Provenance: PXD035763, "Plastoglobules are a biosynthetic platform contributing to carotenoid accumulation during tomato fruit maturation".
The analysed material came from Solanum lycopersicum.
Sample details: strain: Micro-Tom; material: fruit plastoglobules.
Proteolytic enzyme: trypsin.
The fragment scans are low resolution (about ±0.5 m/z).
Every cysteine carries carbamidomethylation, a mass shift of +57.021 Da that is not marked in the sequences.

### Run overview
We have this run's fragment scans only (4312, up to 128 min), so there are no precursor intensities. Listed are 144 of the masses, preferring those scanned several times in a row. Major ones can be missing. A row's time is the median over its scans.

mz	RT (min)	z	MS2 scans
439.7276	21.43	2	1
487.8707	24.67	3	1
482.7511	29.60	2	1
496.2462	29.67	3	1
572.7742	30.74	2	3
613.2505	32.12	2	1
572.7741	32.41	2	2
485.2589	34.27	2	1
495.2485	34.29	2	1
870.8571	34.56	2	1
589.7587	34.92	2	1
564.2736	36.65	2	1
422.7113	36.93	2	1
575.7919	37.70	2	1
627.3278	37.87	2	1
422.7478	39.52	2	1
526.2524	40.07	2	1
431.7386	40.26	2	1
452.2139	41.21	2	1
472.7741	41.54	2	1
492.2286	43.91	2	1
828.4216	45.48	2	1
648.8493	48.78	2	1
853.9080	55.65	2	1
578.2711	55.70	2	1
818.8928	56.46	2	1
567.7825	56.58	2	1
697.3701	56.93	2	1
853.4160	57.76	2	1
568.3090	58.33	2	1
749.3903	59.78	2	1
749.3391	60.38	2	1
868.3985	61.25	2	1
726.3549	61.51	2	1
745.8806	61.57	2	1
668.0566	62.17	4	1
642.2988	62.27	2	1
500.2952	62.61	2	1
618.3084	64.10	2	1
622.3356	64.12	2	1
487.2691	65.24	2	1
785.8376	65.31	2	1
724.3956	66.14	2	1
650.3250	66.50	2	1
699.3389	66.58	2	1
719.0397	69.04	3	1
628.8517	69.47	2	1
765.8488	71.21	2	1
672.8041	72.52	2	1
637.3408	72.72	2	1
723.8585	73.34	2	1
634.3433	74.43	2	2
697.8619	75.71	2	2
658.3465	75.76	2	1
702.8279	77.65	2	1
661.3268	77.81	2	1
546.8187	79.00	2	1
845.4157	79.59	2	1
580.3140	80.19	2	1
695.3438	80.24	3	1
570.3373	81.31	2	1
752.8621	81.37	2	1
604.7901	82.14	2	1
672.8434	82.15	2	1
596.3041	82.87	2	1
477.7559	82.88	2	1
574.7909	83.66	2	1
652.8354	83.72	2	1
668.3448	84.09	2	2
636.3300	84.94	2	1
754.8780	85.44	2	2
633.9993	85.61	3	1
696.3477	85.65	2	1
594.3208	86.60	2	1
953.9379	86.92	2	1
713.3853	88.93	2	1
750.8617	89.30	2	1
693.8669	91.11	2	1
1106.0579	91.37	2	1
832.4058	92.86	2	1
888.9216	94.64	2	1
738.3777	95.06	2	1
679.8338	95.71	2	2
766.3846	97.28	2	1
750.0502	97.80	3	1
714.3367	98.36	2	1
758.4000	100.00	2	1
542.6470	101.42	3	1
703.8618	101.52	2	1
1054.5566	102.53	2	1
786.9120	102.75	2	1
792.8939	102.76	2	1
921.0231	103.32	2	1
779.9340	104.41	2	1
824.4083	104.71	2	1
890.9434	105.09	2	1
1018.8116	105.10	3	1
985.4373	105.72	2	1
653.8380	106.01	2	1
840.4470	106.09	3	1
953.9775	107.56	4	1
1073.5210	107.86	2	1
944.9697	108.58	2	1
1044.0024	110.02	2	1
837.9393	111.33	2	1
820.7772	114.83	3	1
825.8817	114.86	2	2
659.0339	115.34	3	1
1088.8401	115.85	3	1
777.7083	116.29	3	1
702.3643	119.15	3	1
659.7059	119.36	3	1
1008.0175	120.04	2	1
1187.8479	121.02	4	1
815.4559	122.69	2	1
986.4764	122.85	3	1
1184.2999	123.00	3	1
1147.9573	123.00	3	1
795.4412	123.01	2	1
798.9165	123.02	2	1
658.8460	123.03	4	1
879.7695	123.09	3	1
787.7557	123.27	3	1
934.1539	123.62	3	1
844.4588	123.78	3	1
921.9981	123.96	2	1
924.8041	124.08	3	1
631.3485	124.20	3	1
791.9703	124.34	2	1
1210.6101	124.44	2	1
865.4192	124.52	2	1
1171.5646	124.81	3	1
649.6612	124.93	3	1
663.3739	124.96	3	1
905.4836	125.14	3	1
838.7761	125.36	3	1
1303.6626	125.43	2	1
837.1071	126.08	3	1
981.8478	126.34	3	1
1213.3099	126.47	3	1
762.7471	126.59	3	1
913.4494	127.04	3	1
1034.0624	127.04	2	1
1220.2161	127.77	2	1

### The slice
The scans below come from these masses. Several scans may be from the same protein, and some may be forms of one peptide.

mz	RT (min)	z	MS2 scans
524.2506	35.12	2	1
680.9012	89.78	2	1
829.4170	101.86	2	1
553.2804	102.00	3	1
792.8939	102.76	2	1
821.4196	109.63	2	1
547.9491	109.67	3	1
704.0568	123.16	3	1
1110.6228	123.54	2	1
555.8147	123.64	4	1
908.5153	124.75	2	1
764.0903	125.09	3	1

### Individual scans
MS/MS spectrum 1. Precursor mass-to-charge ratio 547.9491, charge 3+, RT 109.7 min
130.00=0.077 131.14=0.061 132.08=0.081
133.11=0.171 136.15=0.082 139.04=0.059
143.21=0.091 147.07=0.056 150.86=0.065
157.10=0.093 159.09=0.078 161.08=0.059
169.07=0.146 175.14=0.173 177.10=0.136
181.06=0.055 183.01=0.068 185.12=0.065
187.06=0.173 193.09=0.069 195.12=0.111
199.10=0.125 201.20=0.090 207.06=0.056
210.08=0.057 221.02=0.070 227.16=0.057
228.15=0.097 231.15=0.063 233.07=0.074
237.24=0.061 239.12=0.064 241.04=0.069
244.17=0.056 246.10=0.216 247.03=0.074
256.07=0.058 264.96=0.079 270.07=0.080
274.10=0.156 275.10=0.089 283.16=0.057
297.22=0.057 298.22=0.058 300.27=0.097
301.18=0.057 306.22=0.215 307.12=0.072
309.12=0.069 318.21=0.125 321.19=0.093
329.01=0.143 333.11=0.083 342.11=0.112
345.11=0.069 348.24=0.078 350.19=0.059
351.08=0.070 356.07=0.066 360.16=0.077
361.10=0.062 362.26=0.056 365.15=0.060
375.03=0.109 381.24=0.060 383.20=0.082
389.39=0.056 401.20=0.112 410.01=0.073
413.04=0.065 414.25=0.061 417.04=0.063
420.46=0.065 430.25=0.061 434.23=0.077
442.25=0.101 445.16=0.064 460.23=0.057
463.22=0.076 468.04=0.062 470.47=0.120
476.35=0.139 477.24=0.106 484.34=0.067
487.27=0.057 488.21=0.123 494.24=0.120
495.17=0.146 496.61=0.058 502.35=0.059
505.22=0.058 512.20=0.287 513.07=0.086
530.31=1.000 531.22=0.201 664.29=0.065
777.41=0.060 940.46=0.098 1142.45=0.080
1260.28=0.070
Annotation: 175.14 = y1+ +R; 306.22 = y2+ +M; 664.29 = y5+ +DKD; 777.41 = y6+ +L; 389.39 = y6++; 940.46 = y7+ +Y; 1142.45 = y9+ +TT; 274.10 = b2+ +SW; 157.10 = y1-H2O+; 256.07 = b2-H2O+; 246.10 = a2+; 136.15 = imm(Y); 159.09 = imm(W)
Top hit: SWLLTTYLDKDMR
Match confidence: 99%
Protein: Plastid lipid-associated protein/fibrillin conserved domain-containing protein (LOC101266439, A0A3Q7HRQ8)

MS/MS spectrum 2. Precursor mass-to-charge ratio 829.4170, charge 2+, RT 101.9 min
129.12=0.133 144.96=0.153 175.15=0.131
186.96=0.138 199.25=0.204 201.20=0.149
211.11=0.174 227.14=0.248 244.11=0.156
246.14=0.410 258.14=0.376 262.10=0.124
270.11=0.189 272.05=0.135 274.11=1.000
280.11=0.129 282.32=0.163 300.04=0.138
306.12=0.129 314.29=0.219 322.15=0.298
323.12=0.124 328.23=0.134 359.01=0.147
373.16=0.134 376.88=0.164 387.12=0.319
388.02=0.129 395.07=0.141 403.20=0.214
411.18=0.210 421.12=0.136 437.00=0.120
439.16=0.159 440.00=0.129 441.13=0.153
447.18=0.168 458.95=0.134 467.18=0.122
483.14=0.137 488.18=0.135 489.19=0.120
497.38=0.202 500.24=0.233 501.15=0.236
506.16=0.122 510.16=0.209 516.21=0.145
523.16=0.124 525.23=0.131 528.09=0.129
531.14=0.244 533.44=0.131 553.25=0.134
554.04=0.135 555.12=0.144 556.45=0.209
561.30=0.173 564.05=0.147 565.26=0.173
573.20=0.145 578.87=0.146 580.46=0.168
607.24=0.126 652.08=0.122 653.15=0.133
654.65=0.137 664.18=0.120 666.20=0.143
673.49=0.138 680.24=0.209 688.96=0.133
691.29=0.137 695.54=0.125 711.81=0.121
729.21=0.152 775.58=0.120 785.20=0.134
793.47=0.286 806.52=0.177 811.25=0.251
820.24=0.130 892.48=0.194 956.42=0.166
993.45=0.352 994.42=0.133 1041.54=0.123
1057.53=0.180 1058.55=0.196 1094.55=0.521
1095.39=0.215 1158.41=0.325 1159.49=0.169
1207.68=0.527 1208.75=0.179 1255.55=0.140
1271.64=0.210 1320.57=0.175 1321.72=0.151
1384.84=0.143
Against scan 1, the neutral mass is about 15.99 Da heavier. The peaks in common include that scan's b2+ and y1+. Shifted by that mass: scan 1's y2+ to 322.15, y5+ to 680.24, y6+ to 793.47, y7+ to 956.42, y9+ to 1158.41.
Annotation: 175.15 = y1+ +R; 322.15 = y2+ +M(+15.99); 565.26 = y4+ +KD; 680.24 = y5+ +D; 793.47 = y6+ +L; 956.42 = y7+ +Y; 1057.53 = y8+ +T; 1158.41 = y9+ +T; 1271.64 = y10+ +L; 274.11 = b2+ +SW; 387.12 = b3+ +L; 500.24 = b4+ +L; 246.14 = a2+; 1159.49 = y9+ isotope
Top hit: SWLLTTYLDKDM(+15.99)R
Match confidence: 99%
Protein: Plastid lipid-associated protein/fibrillin conserved domain-containing protein (LOC101266439, A0A3Q7HRQ8)

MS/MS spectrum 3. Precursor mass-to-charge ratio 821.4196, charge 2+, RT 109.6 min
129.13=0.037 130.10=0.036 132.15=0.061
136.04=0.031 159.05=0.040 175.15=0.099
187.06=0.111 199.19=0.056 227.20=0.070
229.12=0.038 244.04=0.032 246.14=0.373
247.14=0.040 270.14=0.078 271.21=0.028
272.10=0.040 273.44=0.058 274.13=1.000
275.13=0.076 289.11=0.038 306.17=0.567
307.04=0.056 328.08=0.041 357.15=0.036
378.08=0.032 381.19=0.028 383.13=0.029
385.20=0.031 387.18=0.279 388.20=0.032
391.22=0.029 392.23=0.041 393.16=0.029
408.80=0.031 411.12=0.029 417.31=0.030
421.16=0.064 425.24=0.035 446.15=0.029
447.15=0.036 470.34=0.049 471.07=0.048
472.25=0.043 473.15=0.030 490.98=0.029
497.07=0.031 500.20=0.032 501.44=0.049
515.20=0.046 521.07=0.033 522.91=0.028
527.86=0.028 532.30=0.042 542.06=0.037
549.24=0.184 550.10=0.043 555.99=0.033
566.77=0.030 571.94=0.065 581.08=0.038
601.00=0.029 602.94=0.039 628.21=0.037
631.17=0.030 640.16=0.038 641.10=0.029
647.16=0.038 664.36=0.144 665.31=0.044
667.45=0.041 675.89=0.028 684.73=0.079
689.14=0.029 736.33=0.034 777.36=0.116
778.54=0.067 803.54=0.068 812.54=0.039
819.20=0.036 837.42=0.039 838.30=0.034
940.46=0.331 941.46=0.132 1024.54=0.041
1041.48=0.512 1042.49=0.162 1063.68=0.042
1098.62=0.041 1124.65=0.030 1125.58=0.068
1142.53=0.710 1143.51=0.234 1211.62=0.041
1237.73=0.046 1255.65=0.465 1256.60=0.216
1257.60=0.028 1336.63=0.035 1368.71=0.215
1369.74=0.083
The same neutral mass as scan 1, in a different charge state and at about the same time. Shared peaks include that scan's b2+, y1+, y2+, y5+, y6+, y7+ and y9+.
Annotation: 175.15 = y1+ +R; 306.17 = y2+ +M; 421.16 = y3+ +D; 549.24 = y4+ +K; 664.36 = y5+ +D; 777.36 = y6+ +L; 940.46 = y7+ +Y; 1041.48 = y8+ +T; 1142.53 = y9+ +T; 1255.65 = y10+ +L; 1368.71 = y11+ +L; 274.13 = b2+ +SW; 387.18 = b3+ +L; 500.20 = b4+ +L; 1336.63 = b11+; 289.11 = y2-NH3+; 532.30 = y4-NH3+; 1024.54 = y8-NH3+; 1125.58 = y9-NH3+; 246.14 = a2+; 837.42 = a7+; 136.04 = imm(Y); 159.05 = imm(W); 388.20 = b3+ isotope; 550.10 = y4+ isotope; 665.31 = y5+ isotope; 778.54 = y6+ isotope; 941.46 = y7+ isotope; 1042.49 = y8+ isotope; 1143.51 = y9+ isotope; 1256.60 = y10+ isotope; 1369.74 = y11+ isotope
Top hit: SWLLTTYLDKDMR
Match confidence: 99%
Protein: Plastid lipid-associated protein/fibrillin conserved domain-containing protein (LOC101266439, A0A3Q7HRQ8)

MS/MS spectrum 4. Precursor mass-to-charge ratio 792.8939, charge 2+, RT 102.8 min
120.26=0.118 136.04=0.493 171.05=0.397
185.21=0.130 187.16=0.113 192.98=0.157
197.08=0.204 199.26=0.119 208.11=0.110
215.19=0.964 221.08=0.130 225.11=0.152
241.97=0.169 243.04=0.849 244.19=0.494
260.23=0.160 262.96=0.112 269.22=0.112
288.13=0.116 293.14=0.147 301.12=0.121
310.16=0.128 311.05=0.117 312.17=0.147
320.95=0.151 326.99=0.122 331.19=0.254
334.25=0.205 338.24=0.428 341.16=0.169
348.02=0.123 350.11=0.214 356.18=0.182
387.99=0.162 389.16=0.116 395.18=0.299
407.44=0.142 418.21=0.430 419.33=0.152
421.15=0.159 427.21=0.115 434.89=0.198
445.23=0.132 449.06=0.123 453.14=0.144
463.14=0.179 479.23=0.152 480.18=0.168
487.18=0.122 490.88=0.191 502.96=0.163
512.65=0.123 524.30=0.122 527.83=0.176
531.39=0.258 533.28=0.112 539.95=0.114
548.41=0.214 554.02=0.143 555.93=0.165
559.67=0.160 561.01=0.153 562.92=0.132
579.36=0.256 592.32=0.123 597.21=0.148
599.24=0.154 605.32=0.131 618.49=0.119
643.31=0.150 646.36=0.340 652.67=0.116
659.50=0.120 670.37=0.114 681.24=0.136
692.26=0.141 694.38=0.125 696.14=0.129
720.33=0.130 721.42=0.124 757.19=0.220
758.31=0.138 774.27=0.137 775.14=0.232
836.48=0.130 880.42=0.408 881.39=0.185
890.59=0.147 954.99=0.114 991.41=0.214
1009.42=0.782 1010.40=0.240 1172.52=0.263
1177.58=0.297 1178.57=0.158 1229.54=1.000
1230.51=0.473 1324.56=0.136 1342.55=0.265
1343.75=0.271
Annotation: 244.19 = y2+ +PK; 331.19 = y3+ +S; 418.21 = y4+ +S; 531.39 = y5+ +L; 646.36 = y6+ +D; 880.42 = y8+ +SF; 1009.42 = y9+ +E; 1172.52 = y10+ +Y; 1229.54 = y11+ +G; 1342.55 = y12+ +L; 243.04 = b2+ +EL; 356.18 = b3+ +L; 991.41 = y9-H2O+; 225.11 = b2-H2O+; 338.24 = b3-H2O+; 395.18 = b4-H2O+; 774.27 = b7-H2O+; 215.19 = a2+; 136.04 = imm(Y); 419.33 = y4+ isotope; 881.39 = y8+ isotope; 1010.40 = y9+ isotope; 1230.51 = y11+ isotope; 1343.75 = y12+ isotope
Top hit: ELLGYESFDLSSPK
Match confidence: 99%
Protein: Methyltransferase type 11 domain-containing protein (K4D5L8)

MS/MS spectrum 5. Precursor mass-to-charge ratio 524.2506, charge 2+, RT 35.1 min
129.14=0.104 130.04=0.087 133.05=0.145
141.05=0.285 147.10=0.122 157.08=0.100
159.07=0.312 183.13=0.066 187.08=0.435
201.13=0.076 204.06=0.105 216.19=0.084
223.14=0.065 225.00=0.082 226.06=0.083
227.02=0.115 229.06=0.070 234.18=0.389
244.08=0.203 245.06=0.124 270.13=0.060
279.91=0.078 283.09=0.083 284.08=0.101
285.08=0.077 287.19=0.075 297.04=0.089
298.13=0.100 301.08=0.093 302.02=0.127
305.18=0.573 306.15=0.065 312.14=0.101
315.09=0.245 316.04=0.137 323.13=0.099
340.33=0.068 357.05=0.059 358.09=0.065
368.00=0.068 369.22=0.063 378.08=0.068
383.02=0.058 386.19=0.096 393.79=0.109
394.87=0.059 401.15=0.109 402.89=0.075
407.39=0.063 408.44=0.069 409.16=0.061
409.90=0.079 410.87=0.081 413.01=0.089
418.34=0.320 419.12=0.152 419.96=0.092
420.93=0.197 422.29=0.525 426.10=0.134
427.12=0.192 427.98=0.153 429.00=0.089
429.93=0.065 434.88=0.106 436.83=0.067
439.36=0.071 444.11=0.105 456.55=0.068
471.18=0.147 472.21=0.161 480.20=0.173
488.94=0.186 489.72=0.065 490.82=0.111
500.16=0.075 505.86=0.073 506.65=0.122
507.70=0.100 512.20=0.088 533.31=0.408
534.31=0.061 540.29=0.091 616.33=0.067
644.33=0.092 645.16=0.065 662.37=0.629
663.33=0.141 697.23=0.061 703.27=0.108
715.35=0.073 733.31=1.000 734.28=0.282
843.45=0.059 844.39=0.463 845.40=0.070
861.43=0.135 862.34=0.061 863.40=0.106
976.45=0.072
Annotation: 147.10 = y1+ +K; 234.18 = y2+ +S; 305.18 = y3+ +A; 418.34 = y4+ +I; 533.31 = y5+ +D; 662.37 = y6+ +E; 733.31 = y7+ +A; 861.43 = y8+ +Q; 976.45 = y9+ +D; 488.94 = y9++; 187.08 = b2+ +AD; 315.09 = b3+ +Q; 386.19 = b4+ +A; 129.14 = y1-H2O+; 216.19 = y2-H2O+; 644.33 = y6-H2O+; 843.45 = y8-H2O+; 844.39 = y8-NH3+; 297.04 = b3-H2O+; 298.13 = b3-NH3+; 159.07 = a2+; 534.31 = y5+ isotope; 663.33 = y6+ isotope; 734.28 = y7+ isotope; 845.40 = y8-NH3+ isotope; 862.34 = y8+ isotope
Top hit: ADQAEDIASK
Match confidence: 99%
Protein: Succinate--CoA ligase [ADP-forming] subunit beta, mitochondrial (Q84LB6)

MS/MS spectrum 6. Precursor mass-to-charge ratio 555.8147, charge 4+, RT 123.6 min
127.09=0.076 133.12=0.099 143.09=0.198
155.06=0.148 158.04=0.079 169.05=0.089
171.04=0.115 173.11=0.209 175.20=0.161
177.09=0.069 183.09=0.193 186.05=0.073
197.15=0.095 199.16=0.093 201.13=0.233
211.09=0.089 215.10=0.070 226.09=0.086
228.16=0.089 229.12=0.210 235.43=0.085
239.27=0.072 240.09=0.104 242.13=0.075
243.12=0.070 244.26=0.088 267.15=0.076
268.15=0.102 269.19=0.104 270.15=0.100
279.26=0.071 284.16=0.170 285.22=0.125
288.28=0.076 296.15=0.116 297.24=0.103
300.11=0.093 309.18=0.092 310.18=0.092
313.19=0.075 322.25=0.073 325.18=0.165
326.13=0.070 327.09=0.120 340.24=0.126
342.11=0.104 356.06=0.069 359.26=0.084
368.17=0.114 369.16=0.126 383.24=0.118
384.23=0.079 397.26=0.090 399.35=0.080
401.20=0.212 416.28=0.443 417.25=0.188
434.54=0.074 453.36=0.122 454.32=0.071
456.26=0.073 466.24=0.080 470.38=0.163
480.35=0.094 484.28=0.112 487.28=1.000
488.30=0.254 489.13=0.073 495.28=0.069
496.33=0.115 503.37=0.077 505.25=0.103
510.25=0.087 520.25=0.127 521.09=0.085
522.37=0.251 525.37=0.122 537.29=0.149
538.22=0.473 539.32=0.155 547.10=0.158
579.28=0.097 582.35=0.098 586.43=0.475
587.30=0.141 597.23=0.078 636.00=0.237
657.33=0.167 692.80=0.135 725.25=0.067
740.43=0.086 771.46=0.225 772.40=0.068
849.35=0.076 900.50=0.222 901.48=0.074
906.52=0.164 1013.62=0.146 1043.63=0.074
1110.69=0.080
Annotation: 175.20 = y1+ +R; 359.26 = y3+ +IA; 416.28 = y4+ +G; 487.28 = y5+ +A; 586.43 = y6+ +V; 657.33 = y7+ +A; 771.46 = y8+ +N; 900.50 = y9+ +E; 1013.62 = y10+ +L; 201.13 = b2+ +IS; 401.20 = b4+ +LS; 597.23 = b6+ +PV; 228.16 = y2-H2O+; 229.12 = y2-NH3+; 399.35 = y4-NH3+; 183.09 = b2-H2O+; 383.24 = b4-H2O+; 173.11 = a2+; 1110.69 = y11+ or b11+; 488.30 = y5+ isotope; 587.30 = y6+ isotope; 772.40 = y8+ isotope
Top hit: ISLSPVQQSLGPLENAVAGIAR
Match confidence: 99%
Protein: Plastid lipid-associated protein/fibrillin conserved domain-containing protein (LOC101266439, A0A3Q7HRQ8)

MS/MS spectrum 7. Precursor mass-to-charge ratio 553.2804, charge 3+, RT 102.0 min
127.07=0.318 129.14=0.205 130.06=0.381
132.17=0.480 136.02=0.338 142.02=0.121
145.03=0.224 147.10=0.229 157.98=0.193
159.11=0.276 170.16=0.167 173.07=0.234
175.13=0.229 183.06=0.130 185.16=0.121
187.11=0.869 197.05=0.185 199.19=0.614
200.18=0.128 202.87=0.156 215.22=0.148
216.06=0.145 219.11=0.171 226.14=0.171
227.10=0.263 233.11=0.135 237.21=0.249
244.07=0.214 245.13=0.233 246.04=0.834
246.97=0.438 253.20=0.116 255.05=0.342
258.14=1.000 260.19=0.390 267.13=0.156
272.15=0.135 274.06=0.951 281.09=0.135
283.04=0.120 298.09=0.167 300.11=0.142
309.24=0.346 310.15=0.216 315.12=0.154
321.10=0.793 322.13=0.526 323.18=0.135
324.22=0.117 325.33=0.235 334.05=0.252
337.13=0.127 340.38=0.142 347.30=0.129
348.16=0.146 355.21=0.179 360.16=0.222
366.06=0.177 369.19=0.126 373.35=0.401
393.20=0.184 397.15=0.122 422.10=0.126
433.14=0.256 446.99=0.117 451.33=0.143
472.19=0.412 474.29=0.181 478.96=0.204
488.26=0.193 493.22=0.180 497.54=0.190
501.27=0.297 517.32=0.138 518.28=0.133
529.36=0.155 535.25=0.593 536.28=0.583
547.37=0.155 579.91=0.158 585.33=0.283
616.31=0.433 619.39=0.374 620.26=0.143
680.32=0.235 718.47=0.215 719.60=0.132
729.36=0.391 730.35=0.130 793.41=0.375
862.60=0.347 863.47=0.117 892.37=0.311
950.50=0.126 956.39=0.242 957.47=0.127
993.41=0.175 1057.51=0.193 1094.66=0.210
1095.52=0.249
The same neutral mass as scan 2, in a different charge state and at about the same time. Recurring here: that scan's b2+, y1+, y5+, y6+, y7+ and y8+.
Annotation: 175.13 = y1+ +R; 680.32 = y5+; 793.41 = y6+ +L; 397.15 = y6++; 956.39 = y7+ +Y; 478.96 = y7++; 1057.51 = y8+ +T; 529.36 = y8++; 579.91 = y9++ +T; 274.06 = b2+ +SW; 433.14 = b7++; 369.19 = b3-H2O+; 246.04 = a2+; 136.02 = imm(Y); 159.11 = imm(W); 957.47 = y7+ isotope
Top hit: SWLLTTYLDKDM(+15.99)R
Match confidence: 99%
Protein: Plastid lipid-associated protein/fibrillin conserved domain-containing protein (LOC101266439, A0A3Q7HRQ8)

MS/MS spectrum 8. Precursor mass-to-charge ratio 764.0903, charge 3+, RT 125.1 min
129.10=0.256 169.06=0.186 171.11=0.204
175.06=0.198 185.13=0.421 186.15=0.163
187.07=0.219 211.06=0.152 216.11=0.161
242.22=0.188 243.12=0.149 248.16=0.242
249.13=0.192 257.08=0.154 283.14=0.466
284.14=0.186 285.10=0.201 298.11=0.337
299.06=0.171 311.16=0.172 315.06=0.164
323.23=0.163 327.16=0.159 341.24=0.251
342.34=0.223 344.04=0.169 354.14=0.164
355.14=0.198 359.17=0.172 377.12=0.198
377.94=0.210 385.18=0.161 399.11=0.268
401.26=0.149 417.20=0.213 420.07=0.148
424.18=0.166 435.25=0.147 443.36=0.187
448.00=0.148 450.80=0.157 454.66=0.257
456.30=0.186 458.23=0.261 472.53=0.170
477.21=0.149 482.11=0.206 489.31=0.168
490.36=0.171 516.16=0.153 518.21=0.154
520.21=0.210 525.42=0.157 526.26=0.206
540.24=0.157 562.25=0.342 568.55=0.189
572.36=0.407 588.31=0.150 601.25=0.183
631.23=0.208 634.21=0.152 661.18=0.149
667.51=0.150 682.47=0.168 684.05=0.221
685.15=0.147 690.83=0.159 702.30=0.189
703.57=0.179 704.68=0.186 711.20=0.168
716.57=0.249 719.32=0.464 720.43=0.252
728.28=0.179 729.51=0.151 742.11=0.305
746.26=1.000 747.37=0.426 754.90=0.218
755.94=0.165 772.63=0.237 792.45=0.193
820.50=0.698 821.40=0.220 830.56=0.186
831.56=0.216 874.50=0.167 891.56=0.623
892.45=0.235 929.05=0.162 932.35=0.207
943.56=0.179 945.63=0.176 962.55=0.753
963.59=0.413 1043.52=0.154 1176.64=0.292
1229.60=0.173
Annotation: 175.06 = y1+ +R; 401.26 = y3+ +II; 458.23 = y4+ +G; 572.36 = y5+ +N; 719.32 = y6+ +F; 820.50 = y7+ +T; 891.56 = y8+ +A; 962.55 = y9+ +A; 1176.64 = y11+ +DV; 185.13 = b2+ +AL; 298.11 = b3+ +I; 1229.60 = b13+; 945.63 = b20++; 874.50 = y8-NH3+; 720.43 = y6+ isotope; 821.40 = y7+ isotope; 892.45 = y8+ isotope; 963.59 = y9+ isotope
Top hit: ALIVGGGIANFTDVAATFNGIIR
Match confidence: 99%
Protein: ATP citrate synthase (LOC101261460, A0A3Q7EPC2)

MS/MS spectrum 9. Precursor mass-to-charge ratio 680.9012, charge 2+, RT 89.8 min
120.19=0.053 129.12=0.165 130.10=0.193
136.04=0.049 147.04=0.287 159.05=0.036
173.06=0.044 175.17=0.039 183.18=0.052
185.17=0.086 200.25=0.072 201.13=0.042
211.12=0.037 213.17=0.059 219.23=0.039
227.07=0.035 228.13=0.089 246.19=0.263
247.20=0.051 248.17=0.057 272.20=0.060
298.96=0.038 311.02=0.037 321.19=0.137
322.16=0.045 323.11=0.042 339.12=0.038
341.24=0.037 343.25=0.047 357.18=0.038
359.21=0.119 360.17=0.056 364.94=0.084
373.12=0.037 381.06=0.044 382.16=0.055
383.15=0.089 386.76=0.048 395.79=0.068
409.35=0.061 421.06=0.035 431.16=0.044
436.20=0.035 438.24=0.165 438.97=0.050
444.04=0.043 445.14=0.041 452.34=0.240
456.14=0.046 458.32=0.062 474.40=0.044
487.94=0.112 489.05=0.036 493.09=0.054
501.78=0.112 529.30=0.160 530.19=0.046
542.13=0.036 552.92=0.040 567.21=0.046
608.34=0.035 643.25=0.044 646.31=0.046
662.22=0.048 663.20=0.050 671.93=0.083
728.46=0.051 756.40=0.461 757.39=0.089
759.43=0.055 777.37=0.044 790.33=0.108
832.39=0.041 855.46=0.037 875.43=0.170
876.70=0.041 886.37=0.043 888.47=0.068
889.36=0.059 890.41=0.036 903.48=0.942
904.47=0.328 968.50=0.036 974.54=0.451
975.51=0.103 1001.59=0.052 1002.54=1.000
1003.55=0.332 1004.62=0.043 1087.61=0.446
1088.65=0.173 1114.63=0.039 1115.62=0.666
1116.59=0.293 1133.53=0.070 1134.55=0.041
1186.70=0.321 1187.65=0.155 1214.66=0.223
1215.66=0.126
Annotation: 147.04 = y1+ +K; 246.19 = y2+ +V; 359.21 = y3+ +L; 458.32 = y4+ +V; 201.13 = b2+ +IS; 357.18 = b3+ +R; 529.30 = b5+ +GD; 643.25 = b7+ +GG; 756.40 = b8+ +L; 903.48 = b9+ +F; 452.34 = b9++; 1002.54 = b10+ +V; 501.78 = b10++; 1115.62 = b11+ +L; 1214.66 = b12+ +V; 129.12 = y1-H2O+; 130.10 = y1-NH3+; 228.13 = y2-H2O+; 341.24 = y3-H2O+; 183.18 = b2-H2O+; 339.12 = b3-H2O+; 886.37 = b9-NH3+; 173.06 = a2+; 875.43 = a9+; 974.54 = a10+; 1087.61 = a11+; 1186.70 = a12+; 671.93 = parent-H2O++; 120.19 = imm(F); 530.19 = b5+ isotope; 757.39 = b8+ isotope; 904.47 = b9+ isotope; 1003.55 = b10+ isotope; 1116.59 = b11+ isotope; 1215.66 = b12+ isotope
Top hit: ISRGDGGLFVLVK
Match confidence: 99%
Protein: Plastid lipid-associated protein/fibrillin conserved domain-containing protein (LOC101266439, A0A3Q7HRQ8)

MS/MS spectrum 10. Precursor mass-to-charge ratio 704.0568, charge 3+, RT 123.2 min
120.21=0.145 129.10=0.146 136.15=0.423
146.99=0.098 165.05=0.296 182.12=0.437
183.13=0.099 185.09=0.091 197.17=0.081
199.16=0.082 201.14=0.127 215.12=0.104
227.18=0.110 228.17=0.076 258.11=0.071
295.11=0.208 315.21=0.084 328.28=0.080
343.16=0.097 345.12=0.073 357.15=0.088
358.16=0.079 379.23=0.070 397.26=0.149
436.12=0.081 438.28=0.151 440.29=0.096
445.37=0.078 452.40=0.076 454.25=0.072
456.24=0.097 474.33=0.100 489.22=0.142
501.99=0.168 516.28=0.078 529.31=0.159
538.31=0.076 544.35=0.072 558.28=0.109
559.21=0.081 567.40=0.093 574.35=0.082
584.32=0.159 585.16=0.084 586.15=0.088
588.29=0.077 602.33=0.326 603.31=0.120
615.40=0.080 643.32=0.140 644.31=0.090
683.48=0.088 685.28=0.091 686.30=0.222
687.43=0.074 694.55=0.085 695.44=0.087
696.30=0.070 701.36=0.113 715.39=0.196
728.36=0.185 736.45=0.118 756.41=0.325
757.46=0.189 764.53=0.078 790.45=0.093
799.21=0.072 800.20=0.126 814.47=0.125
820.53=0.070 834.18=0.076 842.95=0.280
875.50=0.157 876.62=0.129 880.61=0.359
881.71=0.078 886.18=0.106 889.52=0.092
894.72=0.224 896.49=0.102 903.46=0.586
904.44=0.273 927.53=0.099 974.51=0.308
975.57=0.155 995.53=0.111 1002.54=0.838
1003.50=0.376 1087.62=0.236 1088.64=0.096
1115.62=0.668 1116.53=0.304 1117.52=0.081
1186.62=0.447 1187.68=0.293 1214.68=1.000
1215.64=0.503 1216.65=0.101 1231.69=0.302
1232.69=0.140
Relative to scan 9, the neutral mass is about 749.36 Da heavier. Shared peaks include that scan's b7+, b8+, b9+, b9++, b10+, b10++, b11+ and b12+. Moved by the same mass: scan 9's y1+ to 896.49 (y8+ here), y2+ to 995.53 (y9+ here).
Annotation: 182.12 = y1+ +Y; 295.11 = y2+ +L; 896.49 = y8+; 995.53 = y9+ +V; 201.14 = b2+ +IS; 357.15 = b3+ +R; 529.31 = b5+ +GD; 643.32 = b7+ +GG; 756.41 = b8+ +L; 903.46 = b9+ +F; 452.40 = b9++; 1002.54 = b10+ +V; 501.99 = b10++; 1115.62 = b11+ +L; 1214.68 = b12+ +V; 736.45 = b14++ +KE; 397.26 = b4-NH3+; 842.95 = b17-H2O++; 875.50 = a9+; 558.28 = b11++ or a6+; 120.21 = imm(F); 136.15 = imm(Y); 757.46 = b8+ isotope; 904.44 = b9+ isotope; 1003.50 = b10+ isotope; 1116.53 = b11+ isotope; 1215.64 = b12+ isotope
Top hit: ISRGDGGLFVLVKEGSSLLY
Match confidence: 99%
Protein: Plastid lipid-associated protein/fibrillin conserved domain-containing protein (LOC101266439, A0A3Q7HRQ8)

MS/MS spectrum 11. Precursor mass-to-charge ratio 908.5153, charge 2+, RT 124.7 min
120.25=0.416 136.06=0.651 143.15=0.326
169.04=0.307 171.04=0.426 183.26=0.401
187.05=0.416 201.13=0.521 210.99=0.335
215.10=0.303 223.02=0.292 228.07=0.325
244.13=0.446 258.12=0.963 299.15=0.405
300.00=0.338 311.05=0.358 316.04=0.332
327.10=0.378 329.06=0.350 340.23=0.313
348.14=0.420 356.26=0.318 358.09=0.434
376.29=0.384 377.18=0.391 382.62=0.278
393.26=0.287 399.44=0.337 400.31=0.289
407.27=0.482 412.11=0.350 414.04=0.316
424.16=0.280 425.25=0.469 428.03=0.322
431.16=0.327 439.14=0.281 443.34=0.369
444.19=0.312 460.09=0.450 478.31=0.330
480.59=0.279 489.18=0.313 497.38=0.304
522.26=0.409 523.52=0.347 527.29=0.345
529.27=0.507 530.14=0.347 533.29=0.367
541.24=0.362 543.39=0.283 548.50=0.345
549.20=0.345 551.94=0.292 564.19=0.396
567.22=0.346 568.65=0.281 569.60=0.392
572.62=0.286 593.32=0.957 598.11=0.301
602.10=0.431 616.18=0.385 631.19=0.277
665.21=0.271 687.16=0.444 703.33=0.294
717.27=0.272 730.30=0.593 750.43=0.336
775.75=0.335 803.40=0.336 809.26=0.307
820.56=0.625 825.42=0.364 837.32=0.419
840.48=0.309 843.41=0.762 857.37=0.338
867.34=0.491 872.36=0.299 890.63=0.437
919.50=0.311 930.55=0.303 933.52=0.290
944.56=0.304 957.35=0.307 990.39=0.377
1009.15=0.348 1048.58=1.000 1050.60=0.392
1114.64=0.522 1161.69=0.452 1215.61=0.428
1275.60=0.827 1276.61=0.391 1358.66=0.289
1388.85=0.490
Annotation: 393.26 = y3+ +FVK; 522.26 = y4+ +E; 593.32 = y5+ +A; 820.56 = y8+ +AGV; 933.52 = y9+ +L; 1048.58 = y10+ +D; 1161.69 = y11+ +L; 1275.60 = y12+ +N; 1388.85 = y13+ +L; 258.12 = b3+ +SGL; 572.62 = y11-H2O++; 750.43 = b8-H2O+; 1276.61 = y12+ isotope
Top hit: SGLVALNLDLAGVAEFVK
Match confidence: 99%
Protein: ATP citrate synthase (LOC101261460, A0A3Q7EPC2)

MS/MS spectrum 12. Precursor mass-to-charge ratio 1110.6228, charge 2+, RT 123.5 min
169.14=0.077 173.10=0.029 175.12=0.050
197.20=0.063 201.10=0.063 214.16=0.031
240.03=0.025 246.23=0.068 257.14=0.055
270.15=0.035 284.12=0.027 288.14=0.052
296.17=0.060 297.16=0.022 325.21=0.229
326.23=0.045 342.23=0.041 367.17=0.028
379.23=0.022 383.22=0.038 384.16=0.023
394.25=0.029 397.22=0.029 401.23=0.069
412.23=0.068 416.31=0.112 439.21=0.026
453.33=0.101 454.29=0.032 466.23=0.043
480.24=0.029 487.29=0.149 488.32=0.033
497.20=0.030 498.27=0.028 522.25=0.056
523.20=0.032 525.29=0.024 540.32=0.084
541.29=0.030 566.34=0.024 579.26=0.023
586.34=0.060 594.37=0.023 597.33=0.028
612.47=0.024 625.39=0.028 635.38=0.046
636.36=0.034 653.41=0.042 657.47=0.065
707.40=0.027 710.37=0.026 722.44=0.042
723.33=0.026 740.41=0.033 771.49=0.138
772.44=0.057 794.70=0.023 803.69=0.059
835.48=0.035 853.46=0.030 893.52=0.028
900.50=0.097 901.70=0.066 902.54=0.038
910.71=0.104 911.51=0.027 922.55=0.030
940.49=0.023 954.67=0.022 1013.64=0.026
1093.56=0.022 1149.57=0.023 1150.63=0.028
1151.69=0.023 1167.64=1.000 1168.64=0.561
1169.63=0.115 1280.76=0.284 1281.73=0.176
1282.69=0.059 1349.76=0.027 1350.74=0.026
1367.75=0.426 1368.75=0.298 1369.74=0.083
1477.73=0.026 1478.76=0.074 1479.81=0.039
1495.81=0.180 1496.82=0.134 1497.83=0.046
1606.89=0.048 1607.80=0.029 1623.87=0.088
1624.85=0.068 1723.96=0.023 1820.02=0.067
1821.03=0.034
Same neutral mass as scan 6, in a different charge state and at about the same time. The peaks in common include scan 6's y1+, y4+, y5+, y6+, y7+, y8+, y9+ and y10+.
Annotation: 175.12 = y1+ +R; 246.23 = y2+ +A; 416.31 = y4+ +GI; 487.29 = y5+ +A; 586.34 = y6+ +V; 657.47 = y7+ +A; 771.49 = y8+ +N; 900.50 = y9+ +E; 1013.64 = y10+ +L; 1167.64 = y12+ +GP; 1280.76 = y13+ +L; 1367.75 = y14+ +S; 1495.81 = y15+ +Q; 1623.87 = y16+ +Q; 1820.02 = y18+ +PV; 910.71 = y18++; 201.10 = b2+ +IS; 401.23 = b4+ +LS; 498.27 = b5+ +P; 597.33 = b6+ +V; 853.46 = b8+ +QQ; 940.49 = b9+ +S; 342.23 = y3-NH3+; 1149.57 = y12-H2O+; 1150.63 = y12-NH3+; 1349.76 = y14-H2O+; 1477.73 = y15-H2O+; 1478.76 = y15-NH3+; 296.17 = b3-H2O+; 383.22 = b4-H2O+; 480.24 = b5-H2O+; 579.26 = b6-H2O+; 707.40 = b7-H2O+; 835.48 = b8-H2O+; 922.55 = b9-H2O+; 173.10 = a2+; 488.32 = y5+ isotope; 772.44 = y8+ isotope; 1151.69 = y12-NH3+ isotope; 1168.64 = y12+ isotope; 1281.73 = y13+ isotope; 1368.75 = y14+ isotope; 1479.81 = y15-NH3+ isotope; 1496.82 = y15+ isotope; 1624.85 = y16+ isotope; 1821.03 = y18+ isotope
Top hit: ISLSPVQQSLGPLENAVAGIAR
Match confidence: 99%
Protein: Plastid lipid-associated protein/fibrillin conserved domain-containing protein (LOC101266439, A0A3Q7HRQ8)

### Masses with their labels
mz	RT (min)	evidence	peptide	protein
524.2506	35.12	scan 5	ADQAEDIASK	Succinate--CoA ligase [ADP-forming] subunit beta, mitochondrial (Q84LB6)
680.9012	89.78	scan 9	ISRGDGGLFVLVK	Plastid lipid-associated protein/fibrillin conserved domain-containing protein (A0A3Q7HRQ8)
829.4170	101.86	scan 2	SWLLTTYLDKDM(+15.99)R	Plastid lipid-associated protein/fibrillin conserved domain-containing protein (A0A3Q7HRQ8)
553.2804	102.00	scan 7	SWLLTTYLDKDM(+15.99)R	Plastid lipid-associated protein/fibrillin conserved domain-containing protein (A0A3Q7HRQ8)
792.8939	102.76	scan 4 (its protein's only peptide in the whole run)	ELLGYESFDLSSPK	Methyltransferase type 11 domain-containing protein (K4D5L8) (rests on one peptide)
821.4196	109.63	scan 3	SWLLTTYLDKDMR	Plastid lipid-associated protein/fibrillin conserved domain-containing protein (A0A3Q7HRQ8)
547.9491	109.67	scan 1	SWLLTTYLDKDMR	Plastid lipid-associated protein/fibrillin conserved domain-containing protein (A0A3Q7HRQ8)
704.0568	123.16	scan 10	ISRGDGGLFVLVKEGSSLLY	Plastid lipid-associated protein/fibrillin conserved domain-containing protein (A0A3Q7HRQ8)
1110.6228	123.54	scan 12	ISLSPVQQSLGPLENAVAGIAR	Plastid lipid-associated protein/fibrillin conserved domain-containing protein (A0A3Q7HRQ8)
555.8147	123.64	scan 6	ISLSPVQQSLGPLENAVAGIAR	Plastid lipid-associated protein/fibrillin conserved domain-containing protein (A0A3Q7HRQ8)
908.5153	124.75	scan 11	SGLVALNLDLAGVAEFVK	ATP citrate synthase (A0A3Q7EPC2)
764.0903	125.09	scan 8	ALIVGGGIANFTDVAATFNGIIR	ATP citrate synthase (A0A3Q7EPC2)

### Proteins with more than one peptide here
- Scans 1, 2, 3, 6, 7, 9, 10 and 12: 4 peptides of Plastid lipid-associated protein/fibrillin conserved domain-containing protein (LOC101266439, A0A3Q7HRQ8). These scans cover residues 272-293 and 312-344 of its 344 residues.
- Scans 8 and 11: 2 peptides of ATP citrate synthase (LOC101261460, A0A3Q7EPC2). These scans cover residues 69-86 and 334-356 of its 423 residues.